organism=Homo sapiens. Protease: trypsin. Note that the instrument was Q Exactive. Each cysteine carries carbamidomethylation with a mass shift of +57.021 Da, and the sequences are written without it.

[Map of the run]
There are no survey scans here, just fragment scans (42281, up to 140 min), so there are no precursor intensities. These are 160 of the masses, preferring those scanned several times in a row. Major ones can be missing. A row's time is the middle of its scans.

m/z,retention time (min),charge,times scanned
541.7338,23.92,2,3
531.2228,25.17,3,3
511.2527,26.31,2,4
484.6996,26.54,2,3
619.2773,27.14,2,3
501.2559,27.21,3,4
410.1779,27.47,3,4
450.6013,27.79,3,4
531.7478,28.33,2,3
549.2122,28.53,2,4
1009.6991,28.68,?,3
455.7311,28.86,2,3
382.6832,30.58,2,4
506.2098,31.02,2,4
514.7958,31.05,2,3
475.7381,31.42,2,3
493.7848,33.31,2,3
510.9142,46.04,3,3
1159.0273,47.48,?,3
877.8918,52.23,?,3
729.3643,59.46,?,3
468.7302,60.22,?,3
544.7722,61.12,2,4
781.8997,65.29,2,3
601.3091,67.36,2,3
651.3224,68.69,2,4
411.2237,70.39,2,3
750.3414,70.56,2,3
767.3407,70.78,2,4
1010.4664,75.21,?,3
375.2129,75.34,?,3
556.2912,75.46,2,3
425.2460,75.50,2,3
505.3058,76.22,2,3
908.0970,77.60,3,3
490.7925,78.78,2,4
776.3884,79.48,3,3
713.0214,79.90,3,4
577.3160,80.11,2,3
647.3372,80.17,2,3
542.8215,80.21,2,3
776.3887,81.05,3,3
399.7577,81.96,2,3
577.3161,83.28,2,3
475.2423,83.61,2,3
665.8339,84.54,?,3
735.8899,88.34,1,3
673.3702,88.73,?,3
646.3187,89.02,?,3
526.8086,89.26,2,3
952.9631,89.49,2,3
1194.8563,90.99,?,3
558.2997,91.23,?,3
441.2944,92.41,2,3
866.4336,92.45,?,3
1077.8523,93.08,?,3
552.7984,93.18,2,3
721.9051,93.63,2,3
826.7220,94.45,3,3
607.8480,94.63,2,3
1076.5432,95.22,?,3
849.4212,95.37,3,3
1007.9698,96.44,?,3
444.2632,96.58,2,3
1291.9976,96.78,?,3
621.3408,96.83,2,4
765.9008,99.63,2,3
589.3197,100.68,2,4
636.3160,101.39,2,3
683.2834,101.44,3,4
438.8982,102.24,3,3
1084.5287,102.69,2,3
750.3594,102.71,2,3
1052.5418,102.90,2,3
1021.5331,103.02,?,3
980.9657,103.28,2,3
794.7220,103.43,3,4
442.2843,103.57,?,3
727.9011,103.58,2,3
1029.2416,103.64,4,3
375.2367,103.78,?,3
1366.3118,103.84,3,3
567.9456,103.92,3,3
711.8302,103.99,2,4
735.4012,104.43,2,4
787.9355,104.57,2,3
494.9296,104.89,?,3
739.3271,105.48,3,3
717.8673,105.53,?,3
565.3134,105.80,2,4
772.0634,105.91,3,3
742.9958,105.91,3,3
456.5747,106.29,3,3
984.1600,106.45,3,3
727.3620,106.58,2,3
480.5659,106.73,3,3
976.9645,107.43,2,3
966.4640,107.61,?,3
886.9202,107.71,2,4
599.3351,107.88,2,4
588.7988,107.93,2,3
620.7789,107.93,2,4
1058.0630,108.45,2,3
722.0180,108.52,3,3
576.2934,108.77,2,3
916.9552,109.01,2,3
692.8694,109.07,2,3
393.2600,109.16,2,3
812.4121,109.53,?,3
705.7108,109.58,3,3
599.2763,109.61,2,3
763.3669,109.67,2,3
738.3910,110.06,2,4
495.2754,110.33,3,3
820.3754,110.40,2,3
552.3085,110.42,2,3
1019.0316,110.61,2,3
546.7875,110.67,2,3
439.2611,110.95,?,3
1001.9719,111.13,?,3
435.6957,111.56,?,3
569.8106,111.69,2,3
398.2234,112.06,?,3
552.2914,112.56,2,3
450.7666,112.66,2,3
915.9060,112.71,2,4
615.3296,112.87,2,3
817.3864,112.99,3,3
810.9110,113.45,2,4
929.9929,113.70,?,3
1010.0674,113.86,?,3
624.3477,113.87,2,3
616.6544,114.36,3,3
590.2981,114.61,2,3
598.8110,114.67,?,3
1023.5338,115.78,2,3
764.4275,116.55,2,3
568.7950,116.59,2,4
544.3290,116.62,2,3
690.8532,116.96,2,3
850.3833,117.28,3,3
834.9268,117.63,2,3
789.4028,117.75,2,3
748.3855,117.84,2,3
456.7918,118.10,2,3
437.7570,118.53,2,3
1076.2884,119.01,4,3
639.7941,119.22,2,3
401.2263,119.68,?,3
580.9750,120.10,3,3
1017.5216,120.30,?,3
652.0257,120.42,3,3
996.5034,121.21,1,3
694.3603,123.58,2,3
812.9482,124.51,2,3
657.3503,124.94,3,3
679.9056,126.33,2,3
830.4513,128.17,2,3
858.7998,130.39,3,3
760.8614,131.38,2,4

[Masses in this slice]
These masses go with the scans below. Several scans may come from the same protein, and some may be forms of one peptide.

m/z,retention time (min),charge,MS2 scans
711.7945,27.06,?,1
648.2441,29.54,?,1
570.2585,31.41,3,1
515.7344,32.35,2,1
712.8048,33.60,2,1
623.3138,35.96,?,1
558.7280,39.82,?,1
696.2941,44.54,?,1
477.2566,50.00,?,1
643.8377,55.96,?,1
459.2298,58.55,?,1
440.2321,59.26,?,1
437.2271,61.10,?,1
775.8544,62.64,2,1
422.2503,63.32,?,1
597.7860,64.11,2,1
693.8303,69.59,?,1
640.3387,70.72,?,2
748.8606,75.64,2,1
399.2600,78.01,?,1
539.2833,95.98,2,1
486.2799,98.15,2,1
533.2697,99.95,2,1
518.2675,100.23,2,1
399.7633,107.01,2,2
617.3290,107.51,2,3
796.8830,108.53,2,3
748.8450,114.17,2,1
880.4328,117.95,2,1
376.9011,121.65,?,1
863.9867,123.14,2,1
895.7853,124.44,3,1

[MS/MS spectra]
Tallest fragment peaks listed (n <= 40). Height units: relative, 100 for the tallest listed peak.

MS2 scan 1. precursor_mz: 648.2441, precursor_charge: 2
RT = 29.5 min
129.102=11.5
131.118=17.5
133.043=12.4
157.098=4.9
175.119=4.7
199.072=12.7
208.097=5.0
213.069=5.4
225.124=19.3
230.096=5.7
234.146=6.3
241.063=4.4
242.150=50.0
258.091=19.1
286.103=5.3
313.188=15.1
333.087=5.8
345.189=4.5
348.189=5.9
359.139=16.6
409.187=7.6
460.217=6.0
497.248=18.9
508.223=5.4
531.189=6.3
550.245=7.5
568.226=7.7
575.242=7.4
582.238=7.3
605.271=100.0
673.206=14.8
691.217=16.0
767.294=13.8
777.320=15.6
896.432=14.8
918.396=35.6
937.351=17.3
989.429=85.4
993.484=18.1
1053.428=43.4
Labelled peaks: 234.15 [y2 +SK] | 348.19 [y3 +N] | 508.22 [y4 +C] | 605.27 [y5 +P] | 777.32 [y7 +GD] | 937.35 [y8 +C] | 568.23 [y10++ +PT] | 258.09 [b2 +CP] | 359.14 [b3 +T] | 691.22 [b6 +CGD] | 129.10 [y1-H2O] | 673.21 [b6-H2O] | 133.04 [a1] | 230.10 [a2] | 333.09 [int CGD] | 531.19 [int PTCGD]
Shortlist:
- CPTCGDPCNSK (99%)

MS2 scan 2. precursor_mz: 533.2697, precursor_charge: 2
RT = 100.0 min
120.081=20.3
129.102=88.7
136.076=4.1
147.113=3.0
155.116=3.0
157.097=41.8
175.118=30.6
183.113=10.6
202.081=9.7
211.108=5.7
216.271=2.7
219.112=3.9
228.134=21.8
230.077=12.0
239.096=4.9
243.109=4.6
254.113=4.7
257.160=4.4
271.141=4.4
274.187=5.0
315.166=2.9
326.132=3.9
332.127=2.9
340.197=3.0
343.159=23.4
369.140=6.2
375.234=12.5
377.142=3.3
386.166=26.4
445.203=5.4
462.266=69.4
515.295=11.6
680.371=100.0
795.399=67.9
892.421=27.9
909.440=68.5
Labelled peaks: 175.12 [y1 +R] | 274.19 [y2 +V] | 375.23 [y3 +T] | 462.27 [y4 +S] | 680.37 [y6 +FA] | 795.40 [y7 +D] | 909.44 [y8 +N] | 157.10 [b1 +(carb)-L] | 271.14 [b2 +N] | 386.17 [b3 +D] | 257.16 [y2-NH3] | 515.30 [y5-H2O] | 892.42 [y8-NH3] | 254.11 [b2-NH3] | 369.14 [b3-NH3] | 129.10 [a1] | 202.08 [int ND-CO] | 219.11 [int FA] | 230.08 [int ND] | 377.14 [int NDF] | 120.08 [F immonium]
Shortlist:
- (carb)-LNDFASTVR (85%)

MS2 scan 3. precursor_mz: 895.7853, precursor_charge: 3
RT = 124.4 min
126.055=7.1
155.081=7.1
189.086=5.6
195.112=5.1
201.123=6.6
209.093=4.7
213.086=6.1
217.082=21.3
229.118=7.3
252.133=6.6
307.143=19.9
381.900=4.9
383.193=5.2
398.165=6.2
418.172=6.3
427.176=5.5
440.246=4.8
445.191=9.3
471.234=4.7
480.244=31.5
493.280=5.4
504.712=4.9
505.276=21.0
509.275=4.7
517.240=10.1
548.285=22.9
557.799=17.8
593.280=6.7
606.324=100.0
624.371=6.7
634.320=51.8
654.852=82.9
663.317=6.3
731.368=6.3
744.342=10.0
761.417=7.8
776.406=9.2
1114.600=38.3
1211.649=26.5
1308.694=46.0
Labelled peaks: 307.14 [y2 +CK] | 548.29 [y4 +IQ] | 663.32 [y5 +D] | 776.41 [y6 +L] | 509.28 [y8++ +QL] | 1114.60 [y9 +P] | 557.80 [y9++] | 1211.65 [y10 +P] | 606.32 [y10++] | 1308.69 [y11 +P] | 654.85 [y11++] | 217.08 [b2 +SE] | 445.19 [b4 +LD] | 744.34 [b7 +LGE] | 418.17 [y3-NH3] | 427.18 [b4-H2O] | 189.09 [a2] | 155.08 [int PG] | 195.11 [int PP] | 201.12 [int LD-CO] | 229.12 [int LD] | 252.13 [int PGP] | 383.19 [int PGVE] | 480.24 [int PPGVE] | 505.28 [int PGPPGV]
Shortlist:
- SELDLGEPGPPGVEPPPQLLDIQCK (90%)

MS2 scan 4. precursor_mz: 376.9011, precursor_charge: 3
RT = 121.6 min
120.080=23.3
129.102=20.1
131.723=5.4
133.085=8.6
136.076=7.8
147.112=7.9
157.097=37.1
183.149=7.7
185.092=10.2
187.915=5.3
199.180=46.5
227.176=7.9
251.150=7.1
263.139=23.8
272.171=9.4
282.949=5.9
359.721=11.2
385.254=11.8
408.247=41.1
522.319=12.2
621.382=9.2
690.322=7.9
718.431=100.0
Labelled peaks: 272.17 [y2 +PR] | 385.25 [y3 +L] | 522.32 [y4 +H] | 621.38 [y5 +V] | 718.43 [y6 +P] | 359.72 [y6++] | 408.25 [y7++ +P] | 227.18 [b2 +LI] | 199.18 [a2] | 157.10 [int SP-CO] | 185.09 [int SP] | 251.15 [int HL]
Shortlist:
- LISPPVHLPR (99%)

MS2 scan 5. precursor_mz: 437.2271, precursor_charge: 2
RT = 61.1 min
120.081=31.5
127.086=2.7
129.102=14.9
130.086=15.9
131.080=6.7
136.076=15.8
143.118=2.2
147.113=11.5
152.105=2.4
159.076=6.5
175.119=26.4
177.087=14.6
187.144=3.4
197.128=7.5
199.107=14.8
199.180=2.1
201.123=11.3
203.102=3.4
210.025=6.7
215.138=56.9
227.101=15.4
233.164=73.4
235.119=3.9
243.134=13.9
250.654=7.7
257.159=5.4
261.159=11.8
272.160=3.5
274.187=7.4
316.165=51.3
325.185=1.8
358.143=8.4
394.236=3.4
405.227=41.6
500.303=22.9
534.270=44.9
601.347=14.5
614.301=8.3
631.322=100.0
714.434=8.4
Labelled peaks: 175.12 [y1 +R] | 274.19 [y2 +V] | 405.23 [y3 +M] | 534.27 [y4 +E] | 631.32 [y5 +P] | 316.17 [y5++] | 243.13 [b2 +LE] | 257.16 [y2-NH3] | 614.30 [y5-NH3] | 215.14 [a2] | 199.11 [int EP-CO] | 227.10 [int EP] | 358.14 [int PEM]
Shortlist:
- LEPEMVR (99%)

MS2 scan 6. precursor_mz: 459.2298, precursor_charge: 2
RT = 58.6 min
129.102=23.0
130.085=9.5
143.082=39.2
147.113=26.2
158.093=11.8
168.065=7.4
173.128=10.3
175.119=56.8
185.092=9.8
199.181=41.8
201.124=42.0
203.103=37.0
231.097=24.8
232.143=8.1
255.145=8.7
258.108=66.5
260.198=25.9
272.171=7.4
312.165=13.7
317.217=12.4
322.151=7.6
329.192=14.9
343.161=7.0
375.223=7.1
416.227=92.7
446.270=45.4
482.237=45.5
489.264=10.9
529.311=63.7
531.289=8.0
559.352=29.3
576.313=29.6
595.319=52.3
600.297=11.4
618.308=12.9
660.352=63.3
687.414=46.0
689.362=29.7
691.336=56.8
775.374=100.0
Labelled peaks: 175.12 [y1 +R] | 272.17 [y2 +P] | 329.19 [y3 +G] | 416.23 [y4 +S] | 529.31 [y5 +L] | 660.35 [y6 +M] | 775.37 [y7 +D] | 143.08 [b2 +AA] | 258.11 [b3 +D] | 158.09 [y1-NH3] | 255.15 [y2-NH3] | 312.17 [y3-NH3] | 173.13 [int LS-CO] | 201.12 [int LS]
Shortlist:
- AADMLSGPR (99%)

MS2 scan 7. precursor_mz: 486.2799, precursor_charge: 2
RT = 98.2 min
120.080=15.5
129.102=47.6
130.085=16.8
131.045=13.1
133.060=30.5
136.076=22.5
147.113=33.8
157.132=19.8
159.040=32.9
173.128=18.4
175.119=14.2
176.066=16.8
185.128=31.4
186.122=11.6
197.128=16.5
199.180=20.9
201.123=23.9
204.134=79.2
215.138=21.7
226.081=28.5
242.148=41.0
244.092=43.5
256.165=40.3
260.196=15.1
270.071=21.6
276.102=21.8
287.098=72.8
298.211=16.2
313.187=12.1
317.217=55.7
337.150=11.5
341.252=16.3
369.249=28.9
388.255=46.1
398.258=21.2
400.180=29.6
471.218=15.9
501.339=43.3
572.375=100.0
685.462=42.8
Labelled peaks: 147.11 [y1 +K] | 204.13 [y2 +G] | 317.22 [y3 +I] | 388.26 [y4 +A] | 501.34 [y5 +L] | 572.38 [y6 +A] | 685.46 [y7 +L] | 159.04 [b1 +(carb)-D] | 287.10 [b2 +Q] | 400.18 [b3 +L] | 471.22 [b4 +A] | 129.10 [y1-H2O] | 130.09 [y1-NH3] | 186.12 [y2-H2O] | 270.07 [b2-NH3] | 131.05 [a1] | 157.13 [int LA-CO] | 185.13 [int LA] | 242.15 [int QL] | 256.17 [int ALA] | 298.21 [int LAL] | 313.19 [int QLA] | 369.25 [int LALA]
Shortlist:
- (carb)-DQLALAIGK (90%)

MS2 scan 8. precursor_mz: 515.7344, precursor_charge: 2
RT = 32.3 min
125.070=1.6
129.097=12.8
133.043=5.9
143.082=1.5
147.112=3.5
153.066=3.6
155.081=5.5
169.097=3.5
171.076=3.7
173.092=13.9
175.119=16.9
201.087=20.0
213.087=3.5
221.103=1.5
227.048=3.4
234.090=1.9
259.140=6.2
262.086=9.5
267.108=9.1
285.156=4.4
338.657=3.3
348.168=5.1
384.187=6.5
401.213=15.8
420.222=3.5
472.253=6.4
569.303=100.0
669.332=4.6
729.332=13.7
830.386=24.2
Labelled peaks: 175.12 [y1 +R] | 401.21 [y3 +PE] | 472.25 [y4 +A] | 569.30 [y5 +P] | 285.16 [y5++] | 729.33 [y6 +C] | 830.39 [y7 +T] | 201.09 [b2 +AE] | 384.19 [y3-NH3] | 173.09 [a2] | 169.10 [int PA] | 234.09 [int TC-CO] | 262.09 [int TC] | 133.04 [C(cam) immonium]
Shortlist:
- AETCPAPER (99%)

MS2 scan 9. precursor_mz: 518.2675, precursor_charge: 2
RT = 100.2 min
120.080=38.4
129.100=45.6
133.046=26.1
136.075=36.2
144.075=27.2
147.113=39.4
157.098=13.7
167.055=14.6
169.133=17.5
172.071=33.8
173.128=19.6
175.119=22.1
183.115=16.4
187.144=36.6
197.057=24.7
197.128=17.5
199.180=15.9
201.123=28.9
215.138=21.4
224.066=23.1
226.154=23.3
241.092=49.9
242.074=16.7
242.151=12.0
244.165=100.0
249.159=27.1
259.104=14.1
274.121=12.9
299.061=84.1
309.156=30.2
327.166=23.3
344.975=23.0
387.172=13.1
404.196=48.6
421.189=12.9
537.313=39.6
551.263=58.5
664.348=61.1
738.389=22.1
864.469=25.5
Labelled peaks: 147.11 [y1 +K] | 244.17 [y2 +P] | 404.20 [y3 +C] | 551.26 [y4 +F] | 664.35 [y5 +L] | 864.47 [y7 +SL] | 172.07 [b1 +(carb)-Q] | 259.10 [b2 +S] | 226.15 [y2-H2O] | 387.17 [y3-NH3] | 241.09 [b2-H2O] | 242.07 [b2-NH3] | 144.08 [a1] | 173.13 [int SL-CO] | 201.12 [int SL] | 421.19 [int LFC] | 120.08 [F immonium]
Shortlist:
- (carb)-QSLLFCPK (90%)

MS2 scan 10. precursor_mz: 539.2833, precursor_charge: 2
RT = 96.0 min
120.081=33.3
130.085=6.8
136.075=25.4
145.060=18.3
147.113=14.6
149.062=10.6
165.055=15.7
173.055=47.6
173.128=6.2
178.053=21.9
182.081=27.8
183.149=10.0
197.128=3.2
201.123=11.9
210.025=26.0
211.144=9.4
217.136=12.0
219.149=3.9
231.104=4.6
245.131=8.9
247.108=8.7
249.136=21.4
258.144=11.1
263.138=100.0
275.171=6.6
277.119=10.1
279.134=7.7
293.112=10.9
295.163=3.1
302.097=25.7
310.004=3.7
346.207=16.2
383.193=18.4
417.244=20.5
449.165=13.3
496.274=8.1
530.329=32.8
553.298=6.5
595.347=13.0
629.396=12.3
Labelled peaks: 147.11 [y1 +K] | 275.17 [y2 +Q] | 346.21 [y3 +A] | 417.24 [y4 +A] | 530.33 [y5 +L] | 629.40 [y6 +V] | 173.06 [b1 +(carb)-E] | 302.10 [b2 +E] | 449.17 [b3 +F] | 130.09 [y1-NH3] | 258.14 [y2-NH3] | 145.06 [a1] | 120.08 [F immonium]
Shortlist:
- (carb)-EEFVLAAQK (90%)

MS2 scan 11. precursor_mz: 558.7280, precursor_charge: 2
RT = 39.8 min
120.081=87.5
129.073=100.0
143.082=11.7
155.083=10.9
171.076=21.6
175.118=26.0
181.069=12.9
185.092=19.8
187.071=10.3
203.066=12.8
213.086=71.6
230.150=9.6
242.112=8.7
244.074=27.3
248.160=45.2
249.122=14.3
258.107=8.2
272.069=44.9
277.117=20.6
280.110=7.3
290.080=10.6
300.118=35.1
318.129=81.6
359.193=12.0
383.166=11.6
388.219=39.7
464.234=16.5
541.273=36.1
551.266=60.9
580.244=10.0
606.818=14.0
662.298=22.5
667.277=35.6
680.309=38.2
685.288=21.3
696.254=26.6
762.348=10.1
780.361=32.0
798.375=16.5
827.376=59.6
Labelled peaks: 248.16 [y2 +TK] | 464.23 [y4 +SE] | 551.27 [y5 +S] | 680.31 [y6 +E] | 827.38 [y7 +F] | 290.08 [b2 +EC] | 230.15 [y2-H2O] | 359.19 [y3-H2O] | 662.30 [y6-H2O] | 272.07 [b2-H2O] | 300.12 [int SET-H2O] | 318.13 [int SET] | 120.08 [F immonium]
Shortlist:
- ECFESSETK (99%)

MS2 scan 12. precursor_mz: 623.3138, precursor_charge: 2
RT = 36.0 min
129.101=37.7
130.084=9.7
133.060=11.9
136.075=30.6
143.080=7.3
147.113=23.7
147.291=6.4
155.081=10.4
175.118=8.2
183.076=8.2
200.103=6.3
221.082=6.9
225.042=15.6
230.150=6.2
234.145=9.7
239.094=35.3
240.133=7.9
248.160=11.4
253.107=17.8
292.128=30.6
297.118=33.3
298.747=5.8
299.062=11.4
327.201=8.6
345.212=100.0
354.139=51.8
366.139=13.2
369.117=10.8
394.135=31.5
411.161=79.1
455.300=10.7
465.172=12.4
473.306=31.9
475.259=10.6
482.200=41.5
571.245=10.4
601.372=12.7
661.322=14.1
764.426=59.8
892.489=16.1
Labelled peaks: 147.11 [y1 +K] | 248.16 [y2 +T] | 345.21 [y3 +P] | 473.31 [y4 +K] | 601.37 [y5 +Q] | 764.43 [y6 +Y] | 892.49 [y8 +GA] | 475.26 [y9++ +G] | 183.08 [b2 +(pyro)-QA] | 297.12 [b3 +N] | 354.14 [b4 +G] | 411.16 [b5 +G] | 482.20 [b6 +A] | 129.10 [y1-H2O] | 130.08 [y1-NH3] | 230.15 [y2-H2O] | 327.20 [y3-H2O] | 455.30 [y4-H2O] | 394.14 [b5-NH3] | 465.17 [b6-NH3] | 155.08 [a2] | 292.13 [int YQ] | 136.08 [Y immonium]
Shortlist:
- (pyro)-QANGGAYQKPTK (99%)

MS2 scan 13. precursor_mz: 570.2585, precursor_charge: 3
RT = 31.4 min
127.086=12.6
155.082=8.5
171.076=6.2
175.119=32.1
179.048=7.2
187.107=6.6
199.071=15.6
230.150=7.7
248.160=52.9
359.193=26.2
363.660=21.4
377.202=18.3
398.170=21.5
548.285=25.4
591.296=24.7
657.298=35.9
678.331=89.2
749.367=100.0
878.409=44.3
Labelled peaks: 248.16 [y2 +TK] | 377.20 [y3 +E] | 591.30 [y5 +DV] | 678.33 [y6 +S] | 749.37 [y7 +A] | 878.41 [y8 +E] | 657.30 [b5] | 230.15 [y2-H2O] | 359.19 [y3-H2O] | 363.66 [b6-H2O++]
Shortlist:
- QREENSSEASDVETK (99%)

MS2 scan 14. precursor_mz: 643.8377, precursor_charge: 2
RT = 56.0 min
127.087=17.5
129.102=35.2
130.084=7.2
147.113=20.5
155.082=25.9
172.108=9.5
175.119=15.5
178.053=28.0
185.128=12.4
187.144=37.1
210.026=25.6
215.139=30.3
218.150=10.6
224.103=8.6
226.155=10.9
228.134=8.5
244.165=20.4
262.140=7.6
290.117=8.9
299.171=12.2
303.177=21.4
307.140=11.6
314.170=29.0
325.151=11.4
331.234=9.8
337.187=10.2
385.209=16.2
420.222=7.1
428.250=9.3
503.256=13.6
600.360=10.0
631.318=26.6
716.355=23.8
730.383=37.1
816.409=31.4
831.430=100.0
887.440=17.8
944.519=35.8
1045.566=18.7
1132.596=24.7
Labelled peaks: 175.12 [y1 +R] | 303.18 [y2 +Q] | 503.26 [y4 +AE] | 631.32 [y5 +Q] | 730.38 [y6 +V] | 831.43 [y7 +T] | 944.52 [y8 +L] | 1045.57 [y9 +T] | 1132.60 [y10 +S] | 155.08 [b2 +GP] | 224.10 [b3-H2O] | 325.15 [b4-H2O] | 127.09 [a2] | 187.14 [int TL-CO] | 215.14 [int TL] | 228.13 [int VQ] | 299.17 [int VQA]
Shortlist:
- GPSTLTVQAEQR (99%)

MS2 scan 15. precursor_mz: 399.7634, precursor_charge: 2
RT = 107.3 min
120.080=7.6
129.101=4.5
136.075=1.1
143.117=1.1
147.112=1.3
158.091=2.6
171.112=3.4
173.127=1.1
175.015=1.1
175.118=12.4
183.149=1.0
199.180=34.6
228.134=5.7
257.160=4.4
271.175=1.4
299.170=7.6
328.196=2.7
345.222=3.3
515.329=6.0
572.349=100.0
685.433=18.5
Labelled peaks: 175.12 [y1 +R] | 345.22 [y3 +AV] | 515.33 [y5 +GL] | 572.35 [y6 +G] | 685.43 [y7 +L] | 158.09 [y1-NH3] | 257.16 [y2-NH3] | 328.20 [y3-NH3] | 199.18 [a2] | 143.12 [int LG-CO] | 171.11 [int LG] | 228.13 [int LGG] | 299.17 [int GGLA]
Shortlist:
- LLGGLAVR (90%)

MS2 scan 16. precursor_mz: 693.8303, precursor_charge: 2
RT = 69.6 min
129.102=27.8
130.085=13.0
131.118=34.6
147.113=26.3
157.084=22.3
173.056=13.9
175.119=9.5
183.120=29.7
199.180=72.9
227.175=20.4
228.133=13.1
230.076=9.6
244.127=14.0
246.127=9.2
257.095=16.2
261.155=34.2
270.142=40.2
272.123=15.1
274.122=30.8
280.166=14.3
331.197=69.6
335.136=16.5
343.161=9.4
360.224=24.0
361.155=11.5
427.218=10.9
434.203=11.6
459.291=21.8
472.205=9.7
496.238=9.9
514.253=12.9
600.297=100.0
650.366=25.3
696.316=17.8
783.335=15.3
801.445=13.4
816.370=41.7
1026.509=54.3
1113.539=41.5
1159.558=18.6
Labelled peaks: 147.11 [y1 +K] | 331.20 [y3 +PS] | 600.30 [y6 +PGD] | 816.37 [y8 +SE] | 1026.51 [y10 +PL] | 1113.54 [y11 +S] | 274.12 [b2 +LC] | 361.16 [b3 +S] | 129.10 [y1-H2O] | 130.09 [y1-NH3] | 246.13 [a2] | 427.22 [int PLSE]
Shortlist:
- LCSPLSEPGDPSK (99%)

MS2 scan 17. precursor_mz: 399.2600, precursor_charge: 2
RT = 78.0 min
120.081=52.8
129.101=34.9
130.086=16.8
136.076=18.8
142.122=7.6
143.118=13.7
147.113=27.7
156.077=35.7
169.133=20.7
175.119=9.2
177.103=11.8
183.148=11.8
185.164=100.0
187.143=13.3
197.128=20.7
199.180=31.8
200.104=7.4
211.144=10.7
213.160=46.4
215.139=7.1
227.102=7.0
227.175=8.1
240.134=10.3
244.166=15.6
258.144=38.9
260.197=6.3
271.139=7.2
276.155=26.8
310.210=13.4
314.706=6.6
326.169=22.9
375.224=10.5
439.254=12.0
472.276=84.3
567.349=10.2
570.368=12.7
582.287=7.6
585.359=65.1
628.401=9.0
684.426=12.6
Labelled peaks: 147.11 [y1 +K] | 276.16 [y2 +E] | 375.22 [y3 +V] | 472.28 [y4 +P] | 585.36 [y5 +L] | 684.43 [y6 +V] | 213.16 [b2 +LV] | 129.10 [y1-H2O] | 130.09 [y1-NH3] | 258.14 [y2-H2O] | 567.35 [y5-H2O] | 185.16 [a2] | 169.13 [int PV-CO] | 183.15 [int LP-CO] | 197.13 [int PV] | 211.14 [int LP] | 310.21 [int VLP] | 326.17 [int PVE] | 439.25 [int LPVE]
Shortlist:
- LVLPVEK (99%)

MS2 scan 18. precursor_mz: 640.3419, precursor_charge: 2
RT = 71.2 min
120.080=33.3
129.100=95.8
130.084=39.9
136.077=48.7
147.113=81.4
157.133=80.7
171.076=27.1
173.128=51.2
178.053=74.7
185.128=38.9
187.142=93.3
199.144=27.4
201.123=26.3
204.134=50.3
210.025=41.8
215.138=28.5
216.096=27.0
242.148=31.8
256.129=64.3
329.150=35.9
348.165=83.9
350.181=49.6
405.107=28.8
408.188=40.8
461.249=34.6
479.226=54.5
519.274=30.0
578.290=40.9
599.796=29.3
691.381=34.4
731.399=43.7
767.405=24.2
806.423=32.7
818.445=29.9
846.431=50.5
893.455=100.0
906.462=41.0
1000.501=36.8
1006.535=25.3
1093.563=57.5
Labelled peaks: 147.11 [y1 +K] | 204.13 [y2 +G] | 519.27 [y5 +SVE] | 806.42 [y8 +SSL] | 893.46 [y9 +S] | 1006.54 [y10 +L] | 1093.56 [y11 +S] | 129.10 [y1-H2O] | 130.08 [y1-NH3] | 256.13 [b3-H2O]
Shortlist:
- VSSLSSSLSVEGK (99%)

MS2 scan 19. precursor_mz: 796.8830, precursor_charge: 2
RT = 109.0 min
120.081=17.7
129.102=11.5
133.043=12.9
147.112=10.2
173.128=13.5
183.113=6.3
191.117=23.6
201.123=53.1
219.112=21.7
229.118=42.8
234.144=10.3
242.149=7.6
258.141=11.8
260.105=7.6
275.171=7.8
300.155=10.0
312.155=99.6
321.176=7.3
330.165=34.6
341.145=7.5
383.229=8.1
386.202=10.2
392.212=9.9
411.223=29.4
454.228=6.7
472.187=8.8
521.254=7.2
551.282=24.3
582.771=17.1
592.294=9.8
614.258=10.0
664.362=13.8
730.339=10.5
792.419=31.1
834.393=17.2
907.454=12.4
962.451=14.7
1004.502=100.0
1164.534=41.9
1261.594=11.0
Labelled peaks: 147.11 [y1 +K] | 275.17 [y2 +Q] | 551.28 [y4 +FE] | 664.36 [y5 +L] | 792.42 [y7 +GA] | 907.45 [y8 +D] | 454.23 [y8++] | 1004.50 [y9 +P] | 1164.53 [y10 +C] | 582.77 [y10++] | 229.12 [b2 +N(deam)L] | 330.17 [b3 +T] | 129.10 [y1-H2O] | 258.14 [y2-NH3] | 386.20 [y3-H2O] | 312.16 [b3-H2O] | 411.22 [b4-H2O] | 201.12 [a2] | 242.15 [int GAL] | 260.11 [int VC] | 341.15 [int PDGA] | 472.19 [int VCPD] | 120.08 [F immonium] | 133.04 [C(cam) immonium]
Shortlist:
- N(deam)LTVCPDGALFEQK (99%)

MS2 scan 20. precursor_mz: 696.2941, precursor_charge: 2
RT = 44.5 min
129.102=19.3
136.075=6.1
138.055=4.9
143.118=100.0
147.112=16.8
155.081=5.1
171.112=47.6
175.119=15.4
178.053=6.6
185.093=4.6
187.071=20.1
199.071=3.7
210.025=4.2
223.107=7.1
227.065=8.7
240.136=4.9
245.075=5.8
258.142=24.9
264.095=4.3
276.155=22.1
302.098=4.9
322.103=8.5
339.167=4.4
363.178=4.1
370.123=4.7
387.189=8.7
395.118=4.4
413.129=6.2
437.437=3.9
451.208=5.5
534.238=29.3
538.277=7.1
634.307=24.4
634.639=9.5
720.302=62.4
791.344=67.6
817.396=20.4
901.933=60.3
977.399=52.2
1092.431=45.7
Labelled peaks: 147.11 [y1 +K] | 276.16 [y2 +E] | 534.24 [y4 +EE] | 720.30 [y6 +GE] | 791.34 [y7 +A] | 977.40 [y9 +GE] | 1092.43 [y10 +D] | 171.11 [b2 +GL] | 129.10 [y1-H2O] | 258.14 [y2-H2O] | 387.19 [y3-H2O] | 143.12 [a2] | 187.07 [int GE] | 227.07 [int ED-H2O] | 245.08 [int ED] | 302.10 [int EDG]
Shortlist:
- GLEDGEAGEEEEK (99%)

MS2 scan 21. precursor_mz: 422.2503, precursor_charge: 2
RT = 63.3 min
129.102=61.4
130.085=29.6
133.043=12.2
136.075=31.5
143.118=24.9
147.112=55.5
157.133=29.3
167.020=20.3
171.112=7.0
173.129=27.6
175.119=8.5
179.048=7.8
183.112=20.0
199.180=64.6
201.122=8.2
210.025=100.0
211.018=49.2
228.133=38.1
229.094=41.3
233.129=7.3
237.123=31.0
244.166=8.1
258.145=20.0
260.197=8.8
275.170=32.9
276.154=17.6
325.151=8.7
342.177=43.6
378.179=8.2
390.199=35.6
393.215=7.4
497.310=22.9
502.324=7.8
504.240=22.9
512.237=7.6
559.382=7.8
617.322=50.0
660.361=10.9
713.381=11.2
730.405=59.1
Labelled peaks: 147.11 [y1 +K] | 276.15 [y2 +E] | 502.32 [y4 +IL] | 730.41 [y6 +NN] | 228.13 [b2 +IN] | 342.18 [b3 +N] | 129.10 [y1-H2O] | 130.09 [y1-NH3] | 258.15 [y2-H2O] | 713.38 [y6-NH3] | 325.15 [b3-NH3]
Shortlist:
- INNILEK (95%)

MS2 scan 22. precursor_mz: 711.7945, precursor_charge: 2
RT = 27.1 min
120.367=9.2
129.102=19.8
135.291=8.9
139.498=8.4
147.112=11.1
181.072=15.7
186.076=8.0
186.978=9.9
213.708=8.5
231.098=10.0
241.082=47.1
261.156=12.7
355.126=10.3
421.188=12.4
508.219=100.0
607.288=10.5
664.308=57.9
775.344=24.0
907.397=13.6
Labelled peaks: 147.11 [y1 +K] | 261.16 [y2 +N] | 421.19 [y3 +C] | 508.22 [y4 +S] | 607.29 [y5 +V] | 664.31 [y6 +G] | 907.40 [y8 +DQ] | 129.10 [y1-H2O] | 775.34 [y7-NH3] | 241.08 [b2-H2O] | 231.10 [a2]
Shortlist:
- EEEQDQGVSCNK (99%)

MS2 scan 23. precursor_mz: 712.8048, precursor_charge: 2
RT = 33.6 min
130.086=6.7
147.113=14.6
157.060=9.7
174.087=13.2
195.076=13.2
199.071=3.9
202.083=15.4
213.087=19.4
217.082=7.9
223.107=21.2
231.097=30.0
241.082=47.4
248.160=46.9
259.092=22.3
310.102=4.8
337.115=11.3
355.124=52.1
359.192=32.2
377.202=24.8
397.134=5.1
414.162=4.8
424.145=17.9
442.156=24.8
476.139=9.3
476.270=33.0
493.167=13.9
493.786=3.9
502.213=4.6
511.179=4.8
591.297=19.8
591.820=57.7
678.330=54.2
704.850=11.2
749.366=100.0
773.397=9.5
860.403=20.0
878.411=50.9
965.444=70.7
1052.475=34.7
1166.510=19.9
Compared with scan 13, this peptide measures about 284.16 Da lighter. The peaks in common include that scan's y2, y3, y5, y6, y7 and y8.
Labelled peaks: 147.11 [y1 +K] | 248.16 [y2 +T] | 377.20 [y3 +E] | 476.27 [y4 +V] | 591.30 [y5 +D] | 678.33 [y6 +S] | 749.37 [y7 +A] | 878.41 [y8 +E] | 965.44 [y9 +S] | 1052.48 [y10 +S] | 1166.51 [y11 +N] | 259.09 [b2 +EE] | 130.09 [y1-NH3] | 359.19 [y3-H2O] | 860.40 [y8-H2O] | 241.08 [b2-H2O] | 355.12 [b3-H2O] | 442.16 [b4-H2O] | 231.10 [a2] | 174.09 [int NS-CO] | 199.07 [int SE-H2O] | 202.08 [int NS] | 217.08 [int SE]
Shortlist:
- EENSSEASDVETK (99%)

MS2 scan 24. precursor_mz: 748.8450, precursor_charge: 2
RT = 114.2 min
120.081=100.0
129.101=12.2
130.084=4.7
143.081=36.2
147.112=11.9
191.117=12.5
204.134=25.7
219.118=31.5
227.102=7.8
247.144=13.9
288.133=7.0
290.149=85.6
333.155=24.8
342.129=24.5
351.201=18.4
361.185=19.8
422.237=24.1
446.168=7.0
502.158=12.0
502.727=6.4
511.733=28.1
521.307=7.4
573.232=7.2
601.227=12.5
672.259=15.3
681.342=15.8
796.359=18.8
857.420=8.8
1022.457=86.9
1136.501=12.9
Labelled peaks: 147.11 [y1 +K] | 204.13 [y2 +G] | 351.20 [y3 +F] | 422.24 [y4 +A] | 521.31 [y5 +V] | 681.34 [y6 +C] | 796.36 [y7 +D] | 1022.46 [y9 +PE] | 511.73 [y9++] | 1136.50 [y10 +N] | 143.08 [b1 +(carb)-V] | 290.15 [b2 +F] | 361.19 [b3 +A] | 129.10 [y1-H2O] | 130.08 [y1-NH3] | 502.73 [y9-H2O++] | 227.10 [int PE] | 333.16 [int FAN] | 342.13 [int PED] | 446.17 [int DCVA] | 502.16 [int PEDC] | 601.23 [int PEDCV] | 672.26 [int PEDCVA] | 120.08 [F immonium]
Shortlist:
- (carb)-VFANPEDCVAFGK (85%)

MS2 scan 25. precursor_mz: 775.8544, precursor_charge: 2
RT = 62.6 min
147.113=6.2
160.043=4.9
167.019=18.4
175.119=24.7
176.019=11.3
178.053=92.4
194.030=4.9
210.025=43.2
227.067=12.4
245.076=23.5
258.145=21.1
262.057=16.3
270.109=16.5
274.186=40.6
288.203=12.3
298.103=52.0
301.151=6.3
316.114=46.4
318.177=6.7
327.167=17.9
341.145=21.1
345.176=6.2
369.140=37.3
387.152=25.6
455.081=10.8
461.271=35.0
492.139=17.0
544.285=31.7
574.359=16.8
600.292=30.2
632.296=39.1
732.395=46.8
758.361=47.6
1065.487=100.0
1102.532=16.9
Labelled peaks: 147.11 [y1 +K] | 461.27 [y4 +SVQ] | 574.36 [y5 +I] | 1065.49 [y9] | 245.08 [b2 +ED] | 316.11 [b3 +A] | 387.15 [b4 +A] | 258.15 [y2-NH3] | 227.07 [b2-H2O] | 298.10 [b3-H2O] | 369.14 [b4-H2O] | 492.14 [int N(deam)CTD]
Shortlist:
- EDAAVN(deam)CTDISVQK (90%)

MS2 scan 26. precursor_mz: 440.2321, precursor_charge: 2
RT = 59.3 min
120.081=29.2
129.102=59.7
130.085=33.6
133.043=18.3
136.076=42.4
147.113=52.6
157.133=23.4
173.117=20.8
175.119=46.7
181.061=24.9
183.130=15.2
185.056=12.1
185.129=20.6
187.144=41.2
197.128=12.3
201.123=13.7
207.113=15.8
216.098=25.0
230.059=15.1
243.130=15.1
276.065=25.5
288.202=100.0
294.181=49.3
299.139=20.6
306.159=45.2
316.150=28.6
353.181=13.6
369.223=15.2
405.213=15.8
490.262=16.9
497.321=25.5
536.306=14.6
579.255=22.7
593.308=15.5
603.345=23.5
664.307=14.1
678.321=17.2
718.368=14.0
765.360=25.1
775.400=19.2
Labelled peaks: 147.11 [y1 +K] | 294.18 [y2 +F] | 536.31 [y4 +LE] | 216.10 [b2 +SQ] | 129.10 [y1-H2O] | 130.09 [y1-NH3] | 405.21 [y3-H2O] | 775.40 [y6-NH3] | 120.08 [F immonium]
Shortlist:
- SQQLEFK (90%)

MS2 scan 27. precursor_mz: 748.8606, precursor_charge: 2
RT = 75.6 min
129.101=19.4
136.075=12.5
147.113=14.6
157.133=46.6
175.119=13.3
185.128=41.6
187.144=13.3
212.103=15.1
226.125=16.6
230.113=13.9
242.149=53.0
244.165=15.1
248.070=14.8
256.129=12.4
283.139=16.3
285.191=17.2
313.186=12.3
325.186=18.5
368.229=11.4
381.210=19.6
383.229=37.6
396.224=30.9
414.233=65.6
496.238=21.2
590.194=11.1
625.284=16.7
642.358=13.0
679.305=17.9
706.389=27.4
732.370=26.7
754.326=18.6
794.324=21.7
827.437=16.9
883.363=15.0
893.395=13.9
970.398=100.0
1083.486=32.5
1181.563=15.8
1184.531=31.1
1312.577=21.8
Labelled peaks: 147.11 [y1 +K] | 381.21 [y3 +FS] | 496.24 [y4 +D] | 625.28 [y5 +E] | 754.33 [y6 +E] | 883.36 [y7 +E] | 970.40 [y8 +S] | 1083.49 [y9 +I] | 1184.53 [y10 +T] | 1312.58 [y12 +GA] | 185.13 [b2 +LA] | 242.15 [b3 +G] | 313.19 [b4 +A] | 414.23 [b5 +T] | 129.10 [y1-H2O] | 396.22 [b5-H2O] | 157.13 [a2] | 285.19 [a4] | 212.10 [int GAT-H2O] | 230.11 [int GAT]
Shortlist:
- LAGATISEEEDFSK (99%)

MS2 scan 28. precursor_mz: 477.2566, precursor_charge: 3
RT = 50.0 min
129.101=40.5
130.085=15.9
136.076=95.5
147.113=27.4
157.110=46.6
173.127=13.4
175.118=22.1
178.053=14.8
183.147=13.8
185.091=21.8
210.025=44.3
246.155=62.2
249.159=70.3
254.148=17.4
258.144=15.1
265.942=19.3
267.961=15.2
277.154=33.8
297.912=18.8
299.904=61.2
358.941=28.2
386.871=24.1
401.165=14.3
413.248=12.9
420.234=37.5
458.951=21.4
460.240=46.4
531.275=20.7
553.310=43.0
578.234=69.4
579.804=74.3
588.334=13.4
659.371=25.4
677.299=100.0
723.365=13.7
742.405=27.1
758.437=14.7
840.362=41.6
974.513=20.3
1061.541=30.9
Labelled peaks: 147.11 [y1 +K] | 460.24 [y4 +PSE] | 588.33 [y5 +K] | 659.37 [y6 +A] | 758.44 [y7 +V] | 974.51 [y9 +SE] | 1061.54 [y10 +S] | 531.28 [y10++] | 579.80 [y11++ +P] | 386.87 [y11+++] | 129.10 [y1-H2O] | 130.09 [y1-NH3] | 258.14 [y2-H2O] | 254.15 [b3-H2O] | 401.17 [int PSSE]
Shortlist:
- ASLPSSEVAKPSEK (99%)

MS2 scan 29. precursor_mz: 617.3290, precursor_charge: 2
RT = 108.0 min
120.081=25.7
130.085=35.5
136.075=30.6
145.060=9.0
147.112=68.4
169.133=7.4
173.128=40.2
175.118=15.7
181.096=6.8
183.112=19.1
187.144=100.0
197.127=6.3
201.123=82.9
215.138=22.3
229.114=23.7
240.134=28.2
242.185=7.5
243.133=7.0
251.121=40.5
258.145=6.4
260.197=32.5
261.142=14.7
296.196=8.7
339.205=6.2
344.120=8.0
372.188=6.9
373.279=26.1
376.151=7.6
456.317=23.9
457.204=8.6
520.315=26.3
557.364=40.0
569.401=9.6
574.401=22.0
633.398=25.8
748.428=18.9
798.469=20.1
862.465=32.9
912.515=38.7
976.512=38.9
Labelled peaks: 147.11 [y1 +K] | 260.20 [y2 +I] | 373.28 [y3 +L] | 520.32 [y4 +M(ox)] | 633.40 [y5 +I] | 748.43 [y6 +D] | 862.47 [y7 +N] | 976.51 [y8 +N] | 145.06 [b1 +(carb)-T] | 258.15 [b2 +L] | 372.19 [b3 +N] | 130.09 [y1-NH3] | 242.19 [y2-H2O] | 456.32 [y4-CH4SO] | 569.40 [y5-CH4SO] | 798.47 [y7-CH4SO] | 912.52 [y8-CH4SO] | 240.13 [b2-H2O] | 344.12 [int NND] | 376.15 [int DIM(ox)] | 457.20 [int LNND]
Shortlist:
- (carb)-TLNNDIM(ox)LIK (90%)

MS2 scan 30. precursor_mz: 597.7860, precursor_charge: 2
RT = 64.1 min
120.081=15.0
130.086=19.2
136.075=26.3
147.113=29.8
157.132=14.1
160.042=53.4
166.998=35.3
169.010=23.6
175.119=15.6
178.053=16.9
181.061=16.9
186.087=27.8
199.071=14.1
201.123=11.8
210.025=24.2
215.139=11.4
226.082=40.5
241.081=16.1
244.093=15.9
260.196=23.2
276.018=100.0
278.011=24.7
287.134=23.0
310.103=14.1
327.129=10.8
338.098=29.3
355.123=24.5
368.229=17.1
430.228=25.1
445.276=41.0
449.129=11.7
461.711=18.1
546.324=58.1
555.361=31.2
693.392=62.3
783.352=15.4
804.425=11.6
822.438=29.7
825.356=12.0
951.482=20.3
Labelled peaks: 147.11 [y1 +K] | 260.20 [y2 +L] | 445.28 [y4 +GQ] | 546.32 [y5 +T] | 693.39 [y6 +F] | 822.44 [y7 +E] | 951.48 [y8 +E] | 244.09 [b2 +EN] | 130.09 [y1-NH3] | 804.43 [y7-H2O] | 226.08 [b2-H2O] | 355.12 [b3-H2O] | 287.13 [int TGQ] | 120.08 [F immonium]
Shortlist:
- ENEEFTGQLK (99%)

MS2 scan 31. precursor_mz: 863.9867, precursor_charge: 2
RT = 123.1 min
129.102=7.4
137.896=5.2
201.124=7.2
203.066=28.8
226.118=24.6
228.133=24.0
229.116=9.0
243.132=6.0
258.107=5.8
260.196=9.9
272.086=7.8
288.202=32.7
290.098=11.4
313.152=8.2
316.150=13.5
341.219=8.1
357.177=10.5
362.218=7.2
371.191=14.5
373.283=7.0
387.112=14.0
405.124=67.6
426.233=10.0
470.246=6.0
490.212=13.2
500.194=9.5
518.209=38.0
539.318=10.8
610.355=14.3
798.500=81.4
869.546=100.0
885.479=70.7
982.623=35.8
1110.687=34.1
Labelled peaks: 260.20 [y2 +LK] | 373.28 [y3 +I] | 798.50 [y7] | 869.55 [y8 +A] | 982.62 [y9 +I] | 1110.69 [y10 +Q] | 203.07 [b2 +N(deam)S] | 290.10 [b3 +S] | 405.12 [b4 +D] | 518.21 [b5 +I] | 129.10 [y1-H2O] | 272.09 [b3-H2O] | 387.11 [b4-H2O] | 500.19 [b5-H2O] | 490.21 [a5] | 201.12 [int SL] | 226.12 [int PQ] | 228.13 [int VQ] | 229.12 [int DI] | 313.15 [int PQS] | 316.15 [int SDI] | 341.22 [int IVQ] | 426.23 [int PQSL] | 539.32 [int PQSLI]
Shortlist:
- N(deam)SSDIVQIAPQSLILK (98%)

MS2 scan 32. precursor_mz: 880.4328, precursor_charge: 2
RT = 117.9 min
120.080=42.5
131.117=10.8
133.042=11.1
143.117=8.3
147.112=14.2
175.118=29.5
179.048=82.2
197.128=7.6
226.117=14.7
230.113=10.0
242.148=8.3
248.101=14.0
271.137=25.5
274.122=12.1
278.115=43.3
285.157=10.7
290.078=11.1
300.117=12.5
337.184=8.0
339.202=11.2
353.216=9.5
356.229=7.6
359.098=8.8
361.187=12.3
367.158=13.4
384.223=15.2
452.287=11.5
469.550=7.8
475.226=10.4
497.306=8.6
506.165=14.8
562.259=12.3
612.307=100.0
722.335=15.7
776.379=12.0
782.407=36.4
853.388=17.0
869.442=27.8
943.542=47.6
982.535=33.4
Labelled peaks: 175.12 [y1 +R] | 612.31 [y6] | 782.41 [y8 +GL] | 869.44 [y9 +S] | 982.54 [y10 +L] | 248.10 [b2 +(carb)-GF] | 361.19 [b3 +L] | 475.23 [b4 +N] | 562.26 [b5 +S] | 226.12 [int PAG] | 339.20 [int GLPA] | 120.08 [F immonium]
Shortlist:
- (carb)-GFLNSSELSGLPAGPDR (90%)

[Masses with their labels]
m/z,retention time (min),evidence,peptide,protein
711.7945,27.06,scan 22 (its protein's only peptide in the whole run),EEEQDQGVSCNK,ARID1A (rests on one peptide)
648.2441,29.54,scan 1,CPTCGDPCNSK,ITGB6
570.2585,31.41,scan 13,QREENSSEASDVETK,SYNE2
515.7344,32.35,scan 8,AETCPAPER,MYO1C
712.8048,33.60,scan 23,EENSSEASDVETK,SYNE2
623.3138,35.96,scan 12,(pyro)-QANGGAYQKPTK,SDC1
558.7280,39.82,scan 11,ECFESSETK,SYNE2
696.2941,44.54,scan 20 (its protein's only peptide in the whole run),GLEDGEAGEEEEK,ESS2 (rests on one peptide)
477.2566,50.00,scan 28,ASLPSSEVAKPSEK,TRPS1
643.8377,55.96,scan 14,GPSTLTVQAEQR,TMEM200A
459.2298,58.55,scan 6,AADMLSGPR,ALDH4A1
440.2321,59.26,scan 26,SQQLEFK,SYNE2
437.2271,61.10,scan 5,LEPEMVR,NAB2
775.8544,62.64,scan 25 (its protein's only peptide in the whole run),EDAAVN(deam)CTDISVQK,CD163 (rests on one peptide)
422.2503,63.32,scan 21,INNILEK,SYNE2
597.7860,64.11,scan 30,ENEEFTGQLK,SYNE2
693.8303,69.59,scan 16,LCSPLSEPGDPSK,ZNF318
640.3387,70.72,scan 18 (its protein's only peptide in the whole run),VSSLSSSLSVEGK,AHDC1 (rests on one peptide)
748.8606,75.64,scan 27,LAGATISEEEDFSK,ITGB6
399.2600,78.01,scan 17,LVLPVEK,SYNE2
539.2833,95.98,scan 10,(carb)-EEFVLAAQK,SLC25A13
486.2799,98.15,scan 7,(carb)-DQLALAIGK,TSFM
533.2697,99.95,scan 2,(carb)-LNDFASTVR,COX5A
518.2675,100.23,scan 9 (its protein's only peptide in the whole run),(carb)-QSLLFCPK,OCIAD2 (rests on one peptide)
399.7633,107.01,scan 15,LLGGLAVR,-
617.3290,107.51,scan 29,(carb)-TLNNDIM(ox)LIK,"PRSS1 of Bos taurus, a contaminant"
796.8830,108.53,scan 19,N(deam)LTVCPDGALFEQK,ATP1B3
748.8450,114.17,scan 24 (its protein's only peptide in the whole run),(carb)-VFANPEDCVAFGK,MGST1 (rests on one peptide)
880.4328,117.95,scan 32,(carb)-GFLNSSELSGLPAGPDR,TSFM
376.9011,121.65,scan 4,LISPPVHLPR,NRP2
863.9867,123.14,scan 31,N(deam)SSDIVQIAPQSLILK,ITGB6
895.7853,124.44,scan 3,SELDLGEPGPPGVEPPPQLLDIQCK,ZNF318

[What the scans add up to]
- Scans 1, 27 and 31: 3 peptides of Integrin beta-6 (ITGB6, P18564). These scans cover residues 97-112, 617-627 and 651-664 of its 788 residues.
- Scans 3 and 16: 2 peptides of Zinc finger protein 318 (ZNF318, Q5VUA4). These scans cover residues 1717-1741 and 2187-2199 of its 2279 residues.
- Scans 7 and 32: 2 peptides of Elongation factor Ts, mitochondrial (TSFM, P43897). These scans cover residues 162-178 and 184-192 of its 325 residues.
- Scans 11, 13, 17, 21, 23, 26 and 30: 7 peptides of Nesprin-2 (SYNE2, Q8WXH0). These scans cover residues 470-476, 725-734, 1223-1229, 1860-1868, 2826-2832 and 3215-3229 of its 6885 residues.